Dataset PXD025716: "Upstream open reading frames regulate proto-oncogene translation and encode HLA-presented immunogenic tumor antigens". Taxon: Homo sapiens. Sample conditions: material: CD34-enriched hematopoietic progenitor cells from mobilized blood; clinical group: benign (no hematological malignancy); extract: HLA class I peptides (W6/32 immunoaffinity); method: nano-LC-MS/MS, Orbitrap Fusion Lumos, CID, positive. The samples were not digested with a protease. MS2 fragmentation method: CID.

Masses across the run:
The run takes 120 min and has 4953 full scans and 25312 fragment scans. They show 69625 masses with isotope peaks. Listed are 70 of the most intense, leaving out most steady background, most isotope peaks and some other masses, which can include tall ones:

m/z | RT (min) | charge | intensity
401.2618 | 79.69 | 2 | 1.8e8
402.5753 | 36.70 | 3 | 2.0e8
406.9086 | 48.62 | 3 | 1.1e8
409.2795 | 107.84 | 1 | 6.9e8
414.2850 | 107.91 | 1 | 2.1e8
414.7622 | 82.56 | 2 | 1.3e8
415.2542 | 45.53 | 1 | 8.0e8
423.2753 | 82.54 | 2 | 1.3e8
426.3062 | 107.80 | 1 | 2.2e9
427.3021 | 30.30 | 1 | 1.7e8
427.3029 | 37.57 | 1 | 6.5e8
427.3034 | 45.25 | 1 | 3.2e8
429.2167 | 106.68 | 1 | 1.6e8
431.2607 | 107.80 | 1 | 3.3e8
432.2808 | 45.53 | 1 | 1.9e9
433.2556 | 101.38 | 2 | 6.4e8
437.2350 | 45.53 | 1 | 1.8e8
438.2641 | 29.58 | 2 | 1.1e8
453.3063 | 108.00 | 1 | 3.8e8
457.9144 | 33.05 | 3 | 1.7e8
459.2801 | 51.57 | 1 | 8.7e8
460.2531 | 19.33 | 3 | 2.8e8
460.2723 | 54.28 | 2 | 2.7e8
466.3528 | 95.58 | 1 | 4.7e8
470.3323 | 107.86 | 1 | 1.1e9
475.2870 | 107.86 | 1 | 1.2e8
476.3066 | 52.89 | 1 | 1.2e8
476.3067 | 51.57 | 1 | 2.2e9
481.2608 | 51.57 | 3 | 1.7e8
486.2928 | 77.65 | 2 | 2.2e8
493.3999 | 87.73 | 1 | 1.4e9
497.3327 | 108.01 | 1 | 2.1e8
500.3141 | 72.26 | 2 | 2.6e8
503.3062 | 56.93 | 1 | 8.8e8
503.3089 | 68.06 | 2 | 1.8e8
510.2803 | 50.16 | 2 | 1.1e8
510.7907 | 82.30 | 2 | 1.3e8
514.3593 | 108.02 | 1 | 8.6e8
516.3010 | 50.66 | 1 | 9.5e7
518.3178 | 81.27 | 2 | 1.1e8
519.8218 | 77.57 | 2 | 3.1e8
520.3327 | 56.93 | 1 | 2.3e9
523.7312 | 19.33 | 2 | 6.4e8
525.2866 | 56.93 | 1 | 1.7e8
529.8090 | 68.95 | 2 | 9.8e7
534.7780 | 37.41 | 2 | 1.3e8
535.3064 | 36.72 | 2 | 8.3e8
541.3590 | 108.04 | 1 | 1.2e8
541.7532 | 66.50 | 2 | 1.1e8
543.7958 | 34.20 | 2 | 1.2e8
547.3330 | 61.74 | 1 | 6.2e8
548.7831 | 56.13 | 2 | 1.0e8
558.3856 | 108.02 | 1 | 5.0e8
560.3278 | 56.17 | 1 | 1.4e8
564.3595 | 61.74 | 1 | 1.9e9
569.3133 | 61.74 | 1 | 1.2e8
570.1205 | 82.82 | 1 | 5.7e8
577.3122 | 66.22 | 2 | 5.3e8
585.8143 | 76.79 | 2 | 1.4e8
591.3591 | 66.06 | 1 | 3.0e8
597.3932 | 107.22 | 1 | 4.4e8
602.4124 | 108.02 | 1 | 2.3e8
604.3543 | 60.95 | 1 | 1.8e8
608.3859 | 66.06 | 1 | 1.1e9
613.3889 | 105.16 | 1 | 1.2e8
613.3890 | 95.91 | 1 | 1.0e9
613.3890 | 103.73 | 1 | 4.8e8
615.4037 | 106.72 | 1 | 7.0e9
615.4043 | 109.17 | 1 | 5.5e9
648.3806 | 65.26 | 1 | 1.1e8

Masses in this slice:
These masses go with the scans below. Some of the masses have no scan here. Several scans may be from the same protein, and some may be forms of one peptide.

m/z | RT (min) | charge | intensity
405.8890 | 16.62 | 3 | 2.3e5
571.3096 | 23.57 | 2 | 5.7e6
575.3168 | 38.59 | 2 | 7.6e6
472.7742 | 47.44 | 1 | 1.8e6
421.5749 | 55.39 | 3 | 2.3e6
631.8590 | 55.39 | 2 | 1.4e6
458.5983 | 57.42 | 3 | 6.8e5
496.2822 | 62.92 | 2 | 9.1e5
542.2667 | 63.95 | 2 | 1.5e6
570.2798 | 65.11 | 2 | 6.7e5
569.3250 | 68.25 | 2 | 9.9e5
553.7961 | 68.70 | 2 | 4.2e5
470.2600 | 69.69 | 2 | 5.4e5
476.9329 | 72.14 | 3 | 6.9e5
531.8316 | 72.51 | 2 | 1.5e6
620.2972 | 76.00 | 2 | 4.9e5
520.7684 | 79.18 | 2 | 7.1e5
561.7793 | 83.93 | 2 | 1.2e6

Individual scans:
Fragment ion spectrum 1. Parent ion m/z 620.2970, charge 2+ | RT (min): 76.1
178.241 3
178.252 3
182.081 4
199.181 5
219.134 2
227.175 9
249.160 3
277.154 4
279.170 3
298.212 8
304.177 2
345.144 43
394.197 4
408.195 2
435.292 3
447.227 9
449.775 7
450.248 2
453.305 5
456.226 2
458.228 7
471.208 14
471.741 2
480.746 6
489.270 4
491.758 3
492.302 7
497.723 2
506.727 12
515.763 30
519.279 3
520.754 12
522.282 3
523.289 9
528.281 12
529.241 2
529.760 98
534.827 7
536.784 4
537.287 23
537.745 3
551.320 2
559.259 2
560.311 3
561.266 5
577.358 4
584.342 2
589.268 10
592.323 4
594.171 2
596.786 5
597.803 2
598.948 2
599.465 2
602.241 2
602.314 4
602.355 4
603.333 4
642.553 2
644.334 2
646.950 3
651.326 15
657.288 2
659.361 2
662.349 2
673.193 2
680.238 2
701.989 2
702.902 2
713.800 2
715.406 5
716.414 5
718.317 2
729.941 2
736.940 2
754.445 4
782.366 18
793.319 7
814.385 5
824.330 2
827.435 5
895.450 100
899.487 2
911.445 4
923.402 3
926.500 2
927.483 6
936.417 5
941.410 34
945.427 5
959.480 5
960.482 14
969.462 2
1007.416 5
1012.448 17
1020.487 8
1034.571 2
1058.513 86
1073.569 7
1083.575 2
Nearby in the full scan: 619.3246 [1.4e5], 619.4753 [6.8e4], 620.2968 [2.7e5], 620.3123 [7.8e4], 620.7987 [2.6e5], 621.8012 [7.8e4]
Labelled peaks: 895.450 -> b7, 529.760 -> b8²⁺, 1058.513 -> b8, 345.144 -> y2, 782.366 -> b6, 651.326 -> b5, 520.754 -> b8-H2O²⁺, 589.268 -> y4, 458.228 -> y3, 936.417 -> y7, 182.081 -> y1, 277.154 -> internal LY, 522.282 -> b4, 249.160 -> internal LY-CO, 304.177 -> b2, 408.195 -> internal MLY, 718.317 -> y5
Assignment: FRFAEMLYY
Reliability: secure
Protein: Retinoblastoma-like protein 2 (RBL2, Q08999)

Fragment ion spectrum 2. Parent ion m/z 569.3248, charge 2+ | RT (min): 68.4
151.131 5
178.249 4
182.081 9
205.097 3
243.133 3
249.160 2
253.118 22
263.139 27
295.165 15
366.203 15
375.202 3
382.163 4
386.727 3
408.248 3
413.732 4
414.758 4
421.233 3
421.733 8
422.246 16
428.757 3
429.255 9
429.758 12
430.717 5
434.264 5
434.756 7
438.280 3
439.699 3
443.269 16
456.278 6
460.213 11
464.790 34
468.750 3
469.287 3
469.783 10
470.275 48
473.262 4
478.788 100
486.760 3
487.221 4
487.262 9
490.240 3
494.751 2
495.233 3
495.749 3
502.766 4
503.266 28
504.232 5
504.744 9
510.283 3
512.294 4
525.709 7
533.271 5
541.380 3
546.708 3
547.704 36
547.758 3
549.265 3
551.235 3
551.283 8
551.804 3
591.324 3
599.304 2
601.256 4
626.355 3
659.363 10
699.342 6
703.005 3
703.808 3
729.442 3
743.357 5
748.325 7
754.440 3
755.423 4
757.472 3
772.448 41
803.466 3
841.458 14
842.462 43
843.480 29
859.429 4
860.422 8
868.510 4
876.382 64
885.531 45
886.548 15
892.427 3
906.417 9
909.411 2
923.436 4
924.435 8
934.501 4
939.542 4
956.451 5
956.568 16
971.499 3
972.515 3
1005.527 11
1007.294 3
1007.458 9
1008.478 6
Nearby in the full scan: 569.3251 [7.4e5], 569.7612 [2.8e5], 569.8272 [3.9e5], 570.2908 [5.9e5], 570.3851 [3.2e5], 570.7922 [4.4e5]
Labelled peaks: 478.788 -> b8²⁺, 470.275 -> b8-NH3²⁺, 885.531 -> b7, 772.448 -> b6, 253.118 -> y2, 443.269 -> b7²⁺, 956.568 -> b8, 366.203 -> y3, 469.783 -> b8-H2O²⁺, 659.363 -> b5, 182.081 -> y1, 434.756 -> b7-NH3²⁺, 434.264 -> b7-H2O²⁺, 755.423 -> b6-NH3, 939.542 -> b8-NH3, 512.294 -> b4, 868.510 -> b7-NH3, 386.727 -> b6²⁺, 626.355 -> y5, 375.202 -> internal NLF, 754.440 -> b6-H2O
Assignment: QRNLFILAY
Reliability: secure
Protein: Fatty acid CoA ligase Acsl3 (ACSL3, O95573)

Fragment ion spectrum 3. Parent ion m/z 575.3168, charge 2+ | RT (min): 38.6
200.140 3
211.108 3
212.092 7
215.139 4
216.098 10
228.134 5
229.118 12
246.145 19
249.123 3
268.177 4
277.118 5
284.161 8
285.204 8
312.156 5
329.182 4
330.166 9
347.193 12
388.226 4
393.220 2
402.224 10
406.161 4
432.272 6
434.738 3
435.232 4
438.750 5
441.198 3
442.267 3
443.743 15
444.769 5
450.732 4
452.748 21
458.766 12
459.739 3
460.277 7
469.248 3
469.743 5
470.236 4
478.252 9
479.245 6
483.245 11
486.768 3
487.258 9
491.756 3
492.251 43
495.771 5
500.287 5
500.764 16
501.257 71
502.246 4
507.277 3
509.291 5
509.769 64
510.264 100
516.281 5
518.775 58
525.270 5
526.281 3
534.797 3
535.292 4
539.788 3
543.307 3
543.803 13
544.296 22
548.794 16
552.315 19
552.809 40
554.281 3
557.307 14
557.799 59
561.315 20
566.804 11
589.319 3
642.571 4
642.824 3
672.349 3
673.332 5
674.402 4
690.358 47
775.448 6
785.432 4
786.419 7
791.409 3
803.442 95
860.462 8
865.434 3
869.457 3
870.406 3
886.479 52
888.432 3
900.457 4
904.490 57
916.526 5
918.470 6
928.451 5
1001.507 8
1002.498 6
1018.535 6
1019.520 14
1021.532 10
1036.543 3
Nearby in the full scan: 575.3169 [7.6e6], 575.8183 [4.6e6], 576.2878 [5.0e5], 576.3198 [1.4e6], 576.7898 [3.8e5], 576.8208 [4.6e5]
Labelled peaks: 803.442 -> b6, 501.257 -> b8-NH3²⁺, 509.769 -> b8²⁺, 904.490 -> b7, 886.479 -> b7-H2O, 690.358 -> b5, 452.748 -> b7²⁺, 561.315 -> b4, 246.145 -> y2, 500.764 -> b8-H2O²⁺, 443.743 -> b7-H2O²⁺, 347.193 -> y3, 229.118 -> y2-NH3, 566.804 -> precursor-NH3²⁺, 216.098 -> internal TN, 1021.532 -> y8, 402.224 -> b6²⁺, 330.166 -> y3-NH3, 1001.507 -> b8-NH3, 285.204 -> b2, 786.419 -> b6-NH3, 460.277 -> y4, 1018.535 -> b8, 775.448 -> a6, 432.272 -> b3, 277.118 -> internal FE, 228.134 -> y2-H2O, 673.332 -> b5-NH3, 329.182 -> y3-H2O, 785.432 -> b6-H2O, 215.139 -> internal LT, 268.177 -> b2-NH3, 406.161 -> internal FEE, 589.319 -> y5, 543.307 -> b4-H2O, 249.123 -> internal FE-CO, 865.434 -> y7, 442.267 -> y4-H2O, 672.349 -> b5-H2O, 393.220 -> b6-H2O²⁺
Assignment: KRFEELTNL
Reliability: secure
Protein: Eukaryotic translation initiation factor 3 subunit C-like protein (EIF3CL, B5ME19) (or a close relative)

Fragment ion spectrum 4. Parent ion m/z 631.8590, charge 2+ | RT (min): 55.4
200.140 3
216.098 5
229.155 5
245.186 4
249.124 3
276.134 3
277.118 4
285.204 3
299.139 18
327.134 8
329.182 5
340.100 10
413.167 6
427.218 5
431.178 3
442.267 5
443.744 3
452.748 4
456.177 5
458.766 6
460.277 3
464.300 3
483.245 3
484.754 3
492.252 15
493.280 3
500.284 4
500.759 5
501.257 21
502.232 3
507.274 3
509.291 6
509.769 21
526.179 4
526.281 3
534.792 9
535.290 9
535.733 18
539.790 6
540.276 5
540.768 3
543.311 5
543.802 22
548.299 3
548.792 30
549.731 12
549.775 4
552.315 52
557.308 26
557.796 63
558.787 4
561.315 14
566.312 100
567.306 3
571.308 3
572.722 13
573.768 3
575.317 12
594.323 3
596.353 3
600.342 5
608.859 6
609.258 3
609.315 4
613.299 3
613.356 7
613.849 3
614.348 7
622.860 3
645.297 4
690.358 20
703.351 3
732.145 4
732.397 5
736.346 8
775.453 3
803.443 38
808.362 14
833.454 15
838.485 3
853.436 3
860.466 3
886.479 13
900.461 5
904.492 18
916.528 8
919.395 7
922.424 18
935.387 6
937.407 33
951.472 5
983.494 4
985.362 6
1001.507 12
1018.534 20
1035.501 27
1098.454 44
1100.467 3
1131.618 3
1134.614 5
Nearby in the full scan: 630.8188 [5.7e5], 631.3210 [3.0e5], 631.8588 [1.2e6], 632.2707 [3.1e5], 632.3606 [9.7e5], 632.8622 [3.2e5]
Against scan 3, the neutral mass is about 113.08 Da heavier. Recurring here: that scan's b2, b4, b5, b6, b7, b7²⁺, b8 and b8²⁺. Shifted by that mass: scan 3's y3 to 460.277 (y4 here), y8 to 1134.614 (y9 here).
Labelled peaks: 566.312 -> b9²⁺, 557.796 -> b9-NH3²⁺, 803.443 -> b6, 557.308 -> b9-H2O²⁺, 501.257 -> b8-NH3²⁺, 509.769 -> b8²⁺, 690.358 -> b5, 1018.534 -> b8, 904.492 -> b7, 561.315 -> b4, 886.479 -> b7-H2O, 1001.507 -> b8-NH3, 329.182 -> internal LTN, 442.267 -> y4-H2O, 1134.614 -> y9, 452.748 -> b7²⁺, 245.186 -> y2, 1131.618 -> b9, 443.744 -> b7-H2O²⁺, 622.860 -> precursor-H2O²⁺, 285.204 -> b2, 460.277 -> y4, 775.453 -> a6
Assignment: KRFEELTNLI
Reliability: secure
Protein: Eukaryotic translation initiation factor 3 subunit C-like protein (EIF3CL, B5ME19) (or a close relative)

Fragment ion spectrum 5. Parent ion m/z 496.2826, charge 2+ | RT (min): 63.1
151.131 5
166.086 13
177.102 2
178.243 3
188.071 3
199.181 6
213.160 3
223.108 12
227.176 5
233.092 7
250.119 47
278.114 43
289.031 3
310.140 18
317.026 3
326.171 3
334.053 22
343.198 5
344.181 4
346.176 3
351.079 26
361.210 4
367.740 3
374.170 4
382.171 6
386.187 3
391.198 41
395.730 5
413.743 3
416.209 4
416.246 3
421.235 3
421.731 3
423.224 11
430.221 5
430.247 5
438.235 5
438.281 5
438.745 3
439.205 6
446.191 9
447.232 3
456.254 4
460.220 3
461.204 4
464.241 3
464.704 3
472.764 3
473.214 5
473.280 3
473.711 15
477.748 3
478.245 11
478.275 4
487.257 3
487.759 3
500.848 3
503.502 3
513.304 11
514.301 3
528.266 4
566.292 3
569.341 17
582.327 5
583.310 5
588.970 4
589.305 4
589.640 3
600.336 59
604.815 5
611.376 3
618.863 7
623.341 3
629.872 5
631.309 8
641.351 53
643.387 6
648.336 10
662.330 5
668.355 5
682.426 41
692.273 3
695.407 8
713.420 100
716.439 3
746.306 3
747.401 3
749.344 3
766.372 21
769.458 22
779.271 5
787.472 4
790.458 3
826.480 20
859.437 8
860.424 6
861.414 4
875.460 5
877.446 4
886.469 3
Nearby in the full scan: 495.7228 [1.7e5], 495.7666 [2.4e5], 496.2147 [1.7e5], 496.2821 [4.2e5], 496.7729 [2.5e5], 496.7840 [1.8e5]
Labelled peaks: 682.426 -> b6, 769.458 -> b7, 826.480 -> b8, 310.140 -> y3, 569.341 -> b5, 166.086 -> y1, 223.108 -> y2, 423.224 -> y4, 456.254 -> b4, 413.743 -> b8²⁺
Assignment: GRIEILSGF
Reliability: secure
Protein: Proton-coupled zinc antiporter SLC30A5 (SLC30A5, Q8TAD4)

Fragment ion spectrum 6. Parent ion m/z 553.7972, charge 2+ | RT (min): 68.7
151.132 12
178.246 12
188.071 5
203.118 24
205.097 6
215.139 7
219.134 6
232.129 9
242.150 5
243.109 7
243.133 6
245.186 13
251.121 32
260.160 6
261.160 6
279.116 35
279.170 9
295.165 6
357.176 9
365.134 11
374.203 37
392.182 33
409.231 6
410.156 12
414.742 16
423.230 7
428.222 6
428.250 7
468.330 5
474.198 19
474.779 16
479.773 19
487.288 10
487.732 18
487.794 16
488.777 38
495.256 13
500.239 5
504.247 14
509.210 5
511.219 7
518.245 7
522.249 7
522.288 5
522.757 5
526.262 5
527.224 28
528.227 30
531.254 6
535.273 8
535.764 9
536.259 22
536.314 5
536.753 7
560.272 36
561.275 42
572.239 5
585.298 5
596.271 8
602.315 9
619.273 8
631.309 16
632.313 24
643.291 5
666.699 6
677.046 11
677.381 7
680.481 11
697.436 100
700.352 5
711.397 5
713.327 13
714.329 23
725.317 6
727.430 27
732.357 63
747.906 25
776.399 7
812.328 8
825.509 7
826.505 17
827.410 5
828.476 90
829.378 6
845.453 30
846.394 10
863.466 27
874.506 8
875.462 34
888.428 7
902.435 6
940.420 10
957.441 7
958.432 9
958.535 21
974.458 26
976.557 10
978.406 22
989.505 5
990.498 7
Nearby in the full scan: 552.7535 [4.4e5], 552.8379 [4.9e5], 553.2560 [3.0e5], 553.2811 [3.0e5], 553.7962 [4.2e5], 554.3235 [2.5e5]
Labelled peaks: 697.436 -> y6, 828.476 -> y7, 279.116 -> b2, 875.462 -> b7, 251.121 -> a2, 414.742 -> y7²⁺, 495.256 -> b8²⁺, 410.156 -> b3, 232.129 -> y2, 776.399 -> b6, 989.505 -> b8
Assignment: FMMPRIVNV
Reliability: secure
Protein: MAX gene-associated protein (MGA, Q8IWI9)

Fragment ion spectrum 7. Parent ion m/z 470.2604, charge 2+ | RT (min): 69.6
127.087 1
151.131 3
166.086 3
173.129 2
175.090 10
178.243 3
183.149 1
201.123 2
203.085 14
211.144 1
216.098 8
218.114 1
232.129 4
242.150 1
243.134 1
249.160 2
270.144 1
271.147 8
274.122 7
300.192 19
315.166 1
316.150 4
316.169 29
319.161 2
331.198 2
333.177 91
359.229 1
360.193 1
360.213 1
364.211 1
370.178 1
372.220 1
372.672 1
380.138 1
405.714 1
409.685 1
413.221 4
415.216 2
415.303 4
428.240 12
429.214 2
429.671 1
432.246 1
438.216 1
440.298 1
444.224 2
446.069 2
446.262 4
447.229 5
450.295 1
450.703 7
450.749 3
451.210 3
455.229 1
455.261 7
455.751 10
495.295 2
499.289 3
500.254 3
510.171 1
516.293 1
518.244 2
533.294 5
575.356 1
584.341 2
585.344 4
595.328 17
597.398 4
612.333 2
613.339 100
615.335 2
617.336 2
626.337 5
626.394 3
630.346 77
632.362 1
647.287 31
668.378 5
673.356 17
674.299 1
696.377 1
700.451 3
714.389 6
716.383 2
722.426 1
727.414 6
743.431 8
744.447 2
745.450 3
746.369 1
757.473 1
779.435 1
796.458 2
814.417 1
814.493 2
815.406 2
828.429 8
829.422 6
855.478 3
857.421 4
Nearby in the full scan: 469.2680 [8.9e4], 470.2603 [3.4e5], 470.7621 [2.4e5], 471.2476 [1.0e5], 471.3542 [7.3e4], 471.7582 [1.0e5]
Labelled peaks: no assignments
Assignment: no confident match

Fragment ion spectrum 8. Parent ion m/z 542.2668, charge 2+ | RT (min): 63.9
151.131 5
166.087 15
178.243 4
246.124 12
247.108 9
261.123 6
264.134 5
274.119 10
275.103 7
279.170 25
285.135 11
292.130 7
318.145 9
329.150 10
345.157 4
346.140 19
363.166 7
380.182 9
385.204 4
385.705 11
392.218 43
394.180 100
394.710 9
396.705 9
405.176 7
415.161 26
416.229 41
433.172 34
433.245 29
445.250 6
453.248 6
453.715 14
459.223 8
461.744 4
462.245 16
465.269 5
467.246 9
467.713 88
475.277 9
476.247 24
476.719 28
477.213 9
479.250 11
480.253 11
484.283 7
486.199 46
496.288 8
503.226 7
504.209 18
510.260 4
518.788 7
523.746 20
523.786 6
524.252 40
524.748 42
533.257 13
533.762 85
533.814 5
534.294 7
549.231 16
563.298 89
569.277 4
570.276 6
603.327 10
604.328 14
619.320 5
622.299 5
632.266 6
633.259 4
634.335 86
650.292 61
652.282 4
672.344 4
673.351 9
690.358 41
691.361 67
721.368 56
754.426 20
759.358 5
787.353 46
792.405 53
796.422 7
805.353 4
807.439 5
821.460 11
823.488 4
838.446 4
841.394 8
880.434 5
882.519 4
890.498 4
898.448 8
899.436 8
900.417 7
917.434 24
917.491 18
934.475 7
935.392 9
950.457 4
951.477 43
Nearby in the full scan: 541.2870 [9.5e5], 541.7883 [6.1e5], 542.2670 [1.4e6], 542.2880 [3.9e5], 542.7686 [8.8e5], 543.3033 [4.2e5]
Labelled peaks: 394.180 -> b7-H2O²⁺, 563.298 -> y4, 467.713 -> b8-H2O²⁺, 634.335 -> y5, 650.292 -> b6-H2O, 721.368 -> y6, 792.405 -> y7, 787.353 -> b7-H2O, 416.229 -> y3, 433.172 -> b4-NH3, 476.719 -> b8²⁺, 279.170 -> y2, 346.140 -> b3-NH3, 504.209 -> b5-NH3, 533.257 -> precursor-H2O²⁺, 285.135 -> internal FH, 274.119 -> b2-H2O, 396.705 -> y7²⁺, 292.130 -> b2, 275.103 -> b2-NH3, 363.166 -> b3, 503.226 -> b5-H2O, 264.134 -> a2, 345.157 -> b3-H2O
Assignment: QYASAFHFL
Reliability: secure
Protein: BBSome complex member BBS4 (BBS4, Q96RK4)

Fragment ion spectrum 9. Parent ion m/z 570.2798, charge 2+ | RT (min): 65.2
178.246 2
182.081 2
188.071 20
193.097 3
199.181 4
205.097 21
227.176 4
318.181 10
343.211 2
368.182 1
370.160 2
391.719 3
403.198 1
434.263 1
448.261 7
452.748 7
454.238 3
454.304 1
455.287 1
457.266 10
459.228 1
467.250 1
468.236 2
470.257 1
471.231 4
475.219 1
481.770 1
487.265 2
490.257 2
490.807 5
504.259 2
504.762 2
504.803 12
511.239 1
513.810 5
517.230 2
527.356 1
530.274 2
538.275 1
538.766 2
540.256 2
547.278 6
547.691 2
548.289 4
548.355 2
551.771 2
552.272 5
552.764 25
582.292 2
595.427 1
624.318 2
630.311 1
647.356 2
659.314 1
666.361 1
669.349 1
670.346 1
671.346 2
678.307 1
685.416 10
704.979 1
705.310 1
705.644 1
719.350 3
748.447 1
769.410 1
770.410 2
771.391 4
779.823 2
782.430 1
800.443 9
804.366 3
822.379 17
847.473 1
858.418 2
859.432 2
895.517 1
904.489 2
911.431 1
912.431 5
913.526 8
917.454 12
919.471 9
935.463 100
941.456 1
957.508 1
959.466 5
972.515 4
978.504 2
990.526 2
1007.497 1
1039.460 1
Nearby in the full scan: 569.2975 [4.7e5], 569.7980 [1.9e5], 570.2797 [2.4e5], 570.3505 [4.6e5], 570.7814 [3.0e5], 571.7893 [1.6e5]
Labelled peaks: 935.463 -> b8, 205.097 -> y1, 822.379 -> b7, 917.454 -> b8-H2O, 318.181 -> y2, 919.471 -> y7, 193.097 -> a2, 719.350 -> y5, 804.366 -> b7-H2O, 540.256 -> b5-H2O, 582.292 -> y4, 468.236 -> b8²⁺, 459.228 -> b8-H2O²⁺, 403.198 -> b4-H2O, 659.314 -> b6
Assignment: GYSIHTYLW
Reliability: secure
Protein: Lysosomal acid glucosylceramidase (GBA1, P04062)
Probable second peptide in the scan: LLIDHRFLL, charge 2, m/z 570.35; its peaks: 227.176 -> b2, 455.287 -> b4, 548.355 -> y4, 685.416 -> y5, 748.447 -> b6, 800.443 -> y6, 895.517 -> b7, 913.526 -> y7

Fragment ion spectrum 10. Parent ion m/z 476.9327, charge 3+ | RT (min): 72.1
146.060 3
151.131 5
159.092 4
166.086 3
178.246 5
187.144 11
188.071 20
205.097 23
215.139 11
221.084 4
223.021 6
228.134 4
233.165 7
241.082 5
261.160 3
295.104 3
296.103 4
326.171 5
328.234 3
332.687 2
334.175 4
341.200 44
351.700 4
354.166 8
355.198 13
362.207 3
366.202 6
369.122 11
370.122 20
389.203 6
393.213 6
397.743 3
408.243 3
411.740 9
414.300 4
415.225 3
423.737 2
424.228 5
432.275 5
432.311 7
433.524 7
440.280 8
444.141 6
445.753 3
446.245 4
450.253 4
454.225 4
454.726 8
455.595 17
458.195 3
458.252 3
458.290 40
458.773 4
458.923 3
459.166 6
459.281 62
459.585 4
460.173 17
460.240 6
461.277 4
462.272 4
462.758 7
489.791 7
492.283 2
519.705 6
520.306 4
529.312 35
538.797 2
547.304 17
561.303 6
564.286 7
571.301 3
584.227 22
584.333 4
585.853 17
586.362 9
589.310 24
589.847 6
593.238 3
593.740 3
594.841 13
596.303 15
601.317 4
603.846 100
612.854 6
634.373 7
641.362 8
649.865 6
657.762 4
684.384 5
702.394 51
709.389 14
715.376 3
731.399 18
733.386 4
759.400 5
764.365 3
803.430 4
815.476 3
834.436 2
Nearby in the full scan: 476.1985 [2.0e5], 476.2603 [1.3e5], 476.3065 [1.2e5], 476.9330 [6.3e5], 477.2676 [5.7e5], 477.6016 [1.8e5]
Labelled peaks: 603.846 -> b10-H2O²⁺, 702.394 -> y5, 529.312 -> y8²⁺, 589.310 -> y4, 205.097 -> y1, 547.304 -> b9-H2O²⁺, 585.853 -> y9²⁺, 596.303 -> b5-H2O, 709.389 -> b6-H2O, 355.198 -> b6-H2O²⁺, 411.740 -> b7-H2O²⁺, 354.166 -> b3-H2O, 489.791 -> b8-H2O²⁺, 612.854 -> b10²⁺, 241.082 -> b2-H2O, 684.384 -> y5-H2O, 351.700 -> y5²⁺, 520.306 -> y8-H2O²⁺, 159.092 -> imm. W, 408.243 -> y6²⁺, 571.301 -> y4-H2O, 815.476 -> y6
Assignment: EEINKIIRDLW
Reliability: secure
Protein: DNA repair protein RAD50 (RAD50, Q92878)

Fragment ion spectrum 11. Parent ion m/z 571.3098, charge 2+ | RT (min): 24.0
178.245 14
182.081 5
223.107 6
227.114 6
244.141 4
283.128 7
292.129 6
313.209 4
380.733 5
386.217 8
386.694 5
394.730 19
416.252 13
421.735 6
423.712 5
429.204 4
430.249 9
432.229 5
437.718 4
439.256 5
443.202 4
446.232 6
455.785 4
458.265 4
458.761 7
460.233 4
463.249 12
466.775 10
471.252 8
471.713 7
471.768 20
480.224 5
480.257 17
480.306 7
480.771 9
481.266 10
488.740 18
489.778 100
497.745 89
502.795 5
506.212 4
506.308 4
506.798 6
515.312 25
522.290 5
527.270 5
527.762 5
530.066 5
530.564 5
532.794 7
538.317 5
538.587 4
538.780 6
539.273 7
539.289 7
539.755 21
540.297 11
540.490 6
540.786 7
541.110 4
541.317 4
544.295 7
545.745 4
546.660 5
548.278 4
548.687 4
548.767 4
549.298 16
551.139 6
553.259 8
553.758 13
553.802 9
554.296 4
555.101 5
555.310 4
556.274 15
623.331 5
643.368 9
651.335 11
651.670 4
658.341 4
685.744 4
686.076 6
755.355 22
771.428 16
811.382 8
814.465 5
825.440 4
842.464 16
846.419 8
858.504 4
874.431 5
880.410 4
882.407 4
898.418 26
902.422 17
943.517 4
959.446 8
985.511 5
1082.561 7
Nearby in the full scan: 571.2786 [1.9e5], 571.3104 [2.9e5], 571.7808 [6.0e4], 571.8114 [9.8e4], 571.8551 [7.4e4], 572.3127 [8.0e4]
Labelled peaks: no assignments
Assignment: unassigned

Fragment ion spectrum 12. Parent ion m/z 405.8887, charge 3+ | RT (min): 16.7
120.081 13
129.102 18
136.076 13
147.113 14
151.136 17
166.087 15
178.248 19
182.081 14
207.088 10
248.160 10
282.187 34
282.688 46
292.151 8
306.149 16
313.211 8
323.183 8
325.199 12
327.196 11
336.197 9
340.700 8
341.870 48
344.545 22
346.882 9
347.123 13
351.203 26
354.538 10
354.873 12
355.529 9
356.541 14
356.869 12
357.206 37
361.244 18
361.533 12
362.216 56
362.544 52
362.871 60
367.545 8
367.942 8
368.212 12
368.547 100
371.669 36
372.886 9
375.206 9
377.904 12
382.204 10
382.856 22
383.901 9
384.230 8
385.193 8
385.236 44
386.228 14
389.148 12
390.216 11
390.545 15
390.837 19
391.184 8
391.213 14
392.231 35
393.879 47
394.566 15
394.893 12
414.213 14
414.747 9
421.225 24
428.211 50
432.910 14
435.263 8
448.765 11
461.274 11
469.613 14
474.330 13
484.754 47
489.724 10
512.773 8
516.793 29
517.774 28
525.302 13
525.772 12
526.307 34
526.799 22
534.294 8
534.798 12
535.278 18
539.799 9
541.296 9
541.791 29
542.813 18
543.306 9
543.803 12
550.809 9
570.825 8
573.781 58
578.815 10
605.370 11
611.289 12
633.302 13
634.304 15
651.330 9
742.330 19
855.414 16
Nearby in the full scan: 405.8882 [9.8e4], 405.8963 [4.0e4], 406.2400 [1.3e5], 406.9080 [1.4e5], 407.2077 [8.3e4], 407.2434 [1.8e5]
Labelled peaks: 428.211 -> b7²⁺, 484.754 -> b8²⁺, 371.669 -> b6²⁺, 742.330 -> b6, 361.244 -> y3, 129.102 -> y1-H2O, 535.278 -> b9²⁺, 306.149 -> b5²⁺, 855.414 -> b7, 147.113 -> y1, 474.330 -> y4, 611.289 -> b5, 605.370 -> y5, 248.160 -> y2, 539.799 -> y9²⁺
Assignment: HRSTEMILTK
Reliability: secure
Protein: MAX gene-associated protein (MGA, Q8IWI9)

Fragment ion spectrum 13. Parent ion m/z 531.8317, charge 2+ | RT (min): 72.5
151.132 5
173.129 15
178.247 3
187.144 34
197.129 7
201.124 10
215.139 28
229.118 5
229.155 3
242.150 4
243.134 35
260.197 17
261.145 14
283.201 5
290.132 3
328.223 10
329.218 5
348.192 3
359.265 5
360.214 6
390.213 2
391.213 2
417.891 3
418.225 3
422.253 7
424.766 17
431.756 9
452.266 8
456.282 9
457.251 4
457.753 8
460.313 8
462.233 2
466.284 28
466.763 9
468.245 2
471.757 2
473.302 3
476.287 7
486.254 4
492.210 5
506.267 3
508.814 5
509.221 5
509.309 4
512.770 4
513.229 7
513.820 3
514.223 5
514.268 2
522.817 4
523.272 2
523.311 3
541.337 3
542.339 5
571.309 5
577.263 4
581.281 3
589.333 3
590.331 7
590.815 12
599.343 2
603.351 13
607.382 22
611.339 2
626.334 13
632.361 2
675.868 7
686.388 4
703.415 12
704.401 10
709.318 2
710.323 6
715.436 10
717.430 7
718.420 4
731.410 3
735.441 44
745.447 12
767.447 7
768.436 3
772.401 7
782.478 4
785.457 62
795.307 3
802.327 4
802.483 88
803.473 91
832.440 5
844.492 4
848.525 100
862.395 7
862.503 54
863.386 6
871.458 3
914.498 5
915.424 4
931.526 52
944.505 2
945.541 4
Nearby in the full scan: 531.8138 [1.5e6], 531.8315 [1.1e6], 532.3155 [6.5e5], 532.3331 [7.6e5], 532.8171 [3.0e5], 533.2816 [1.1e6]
Labelled peaks: 848.525 -> y7, 803.473 -> b7, 785.457 -> b7-H2O, 735.441 -> y6, 187.144 -> a2, 466.284 -> b8²⁺, 215.139 -> b2, 607.382 -> y5, 260.197 -> y2, 424.766 -> y7²⁺, 603.351 -> b5, 704.401 -> b6, 328.223 -> b3, 456.282 -> b4, 460.313 -> y4, 476.287 -> internal FTVK, 197.129 -> b2-H2O, 717.430 -> y6-H2O, 329.218 -> internal TVK, 359.265 -> y3, 686.388 -> b6-H2O, 242.150 -> internal IQ, 718.420 -> y6-NH3
Assignment: TLIQFTVKL
Reliability: secure
Protein: Signal transducer and activator of transcription 4 (STAT4, Q14765)
Probable second peptide in the scan: SLFNKLVEL, charge 2, m/z 531.81; its peaks: 201.124 -> b2, 261.145 -> y2, 348.192 -> b3, 360.214 -> y3, 462.233 -> b4, 590.331 -> b5, 703.415 -> b6, 715.436 -> y6, 802.483 -> b7, 862.503 -> y7, 931.526 -> b8

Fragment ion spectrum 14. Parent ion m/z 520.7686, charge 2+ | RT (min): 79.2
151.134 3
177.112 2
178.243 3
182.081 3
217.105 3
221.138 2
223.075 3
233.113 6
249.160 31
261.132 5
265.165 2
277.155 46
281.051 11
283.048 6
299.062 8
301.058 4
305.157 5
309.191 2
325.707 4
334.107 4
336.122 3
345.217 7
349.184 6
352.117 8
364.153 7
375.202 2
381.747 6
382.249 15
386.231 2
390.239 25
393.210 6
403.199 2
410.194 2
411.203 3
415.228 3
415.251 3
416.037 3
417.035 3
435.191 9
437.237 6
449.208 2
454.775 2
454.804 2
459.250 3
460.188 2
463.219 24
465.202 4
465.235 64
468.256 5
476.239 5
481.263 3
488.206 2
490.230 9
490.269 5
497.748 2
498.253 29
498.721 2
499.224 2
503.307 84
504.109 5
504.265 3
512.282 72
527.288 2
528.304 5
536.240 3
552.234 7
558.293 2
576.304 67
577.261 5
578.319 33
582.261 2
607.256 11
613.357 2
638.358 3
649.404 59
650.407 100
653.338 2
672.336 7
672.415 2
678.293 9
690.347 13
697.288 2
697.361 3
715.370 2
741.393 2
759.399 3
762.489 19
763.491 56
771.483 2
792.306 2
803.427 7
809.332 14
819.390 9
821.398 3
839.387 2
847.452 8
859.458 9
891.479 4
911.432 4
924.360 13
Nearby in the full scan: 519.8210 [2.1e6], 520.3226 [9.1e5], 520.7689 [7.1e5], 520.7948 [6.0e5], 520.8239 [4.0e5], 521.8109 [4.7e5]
Labelled peaks: 576.304 -> b5, 465.235 -> y4, 578.319 -> y5, 463.219 -> b4, 859.458 -> b8, 364.153 -> b3, 182.081 -> y1, 558.293 -> b5-H2O
Assignment: SEFVIPSVY
Reliability: probable
Protein: E3 ubiquitin-protein ligase makorin-2 (MKRN2, Q9H000)

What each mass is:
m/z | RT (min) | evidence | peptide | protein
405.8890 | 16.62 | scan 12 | HRSTEMILTK | MGA
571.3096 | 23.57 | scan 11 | unknown | -
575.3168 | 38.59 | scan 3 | KRFEELTNL | EIF3CL (or a close relative)
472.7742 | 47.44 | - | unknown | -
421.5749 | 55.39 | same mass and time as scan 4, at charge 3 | KRFEELTNLI | EIF3CL (or a close relative)
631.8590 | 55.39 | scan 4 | KRFEELTNLI | EIF3CL (or a close relative)
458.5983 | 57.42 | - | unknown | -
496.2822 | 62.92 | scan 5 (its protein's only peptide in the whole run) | GRIEILSGF | SLC30A5 (rests on one peptide)
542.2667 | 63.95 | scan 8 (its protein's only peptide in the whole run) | QYASAFHFL | BBS4 (rests on one peptide)
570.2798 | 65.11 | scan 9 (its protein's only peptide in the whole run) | GYSIHTYLW | GBA1 (rests on one peptide)
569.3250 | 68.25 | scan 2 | QRNLFILAY | ACSL3
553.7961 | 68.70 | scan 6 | FMMPRIVNV | MGA
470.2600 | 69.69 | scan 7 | unknown | -
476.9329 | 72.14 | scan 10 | EEINKIIRDLW | RAD50
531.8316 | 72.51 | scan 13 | TLIQFTVKL | STAT4
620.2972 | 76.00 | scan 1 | FRFAEMLYY | RBL2
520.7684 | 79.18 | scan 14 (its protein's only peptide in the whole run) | SEFVIPSVY | MKRN2 (rests on one peptide)
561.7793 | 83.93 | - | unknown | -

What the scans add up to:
- Scans 3 and 4: 2 peptides of Eukaryotic translation initiation factor 3 subunit C-like protein (EIF3CL, B5ME19). These scans cover residues 55-64 of its 914 residues. Each could also come from a close relative.
- Scans 6 and 12: 2 peptides of MAX gene-associated protein (MGA, Q8IWI9). These scans cover residues 90-99 and 2646-2654 of its 3065 residues.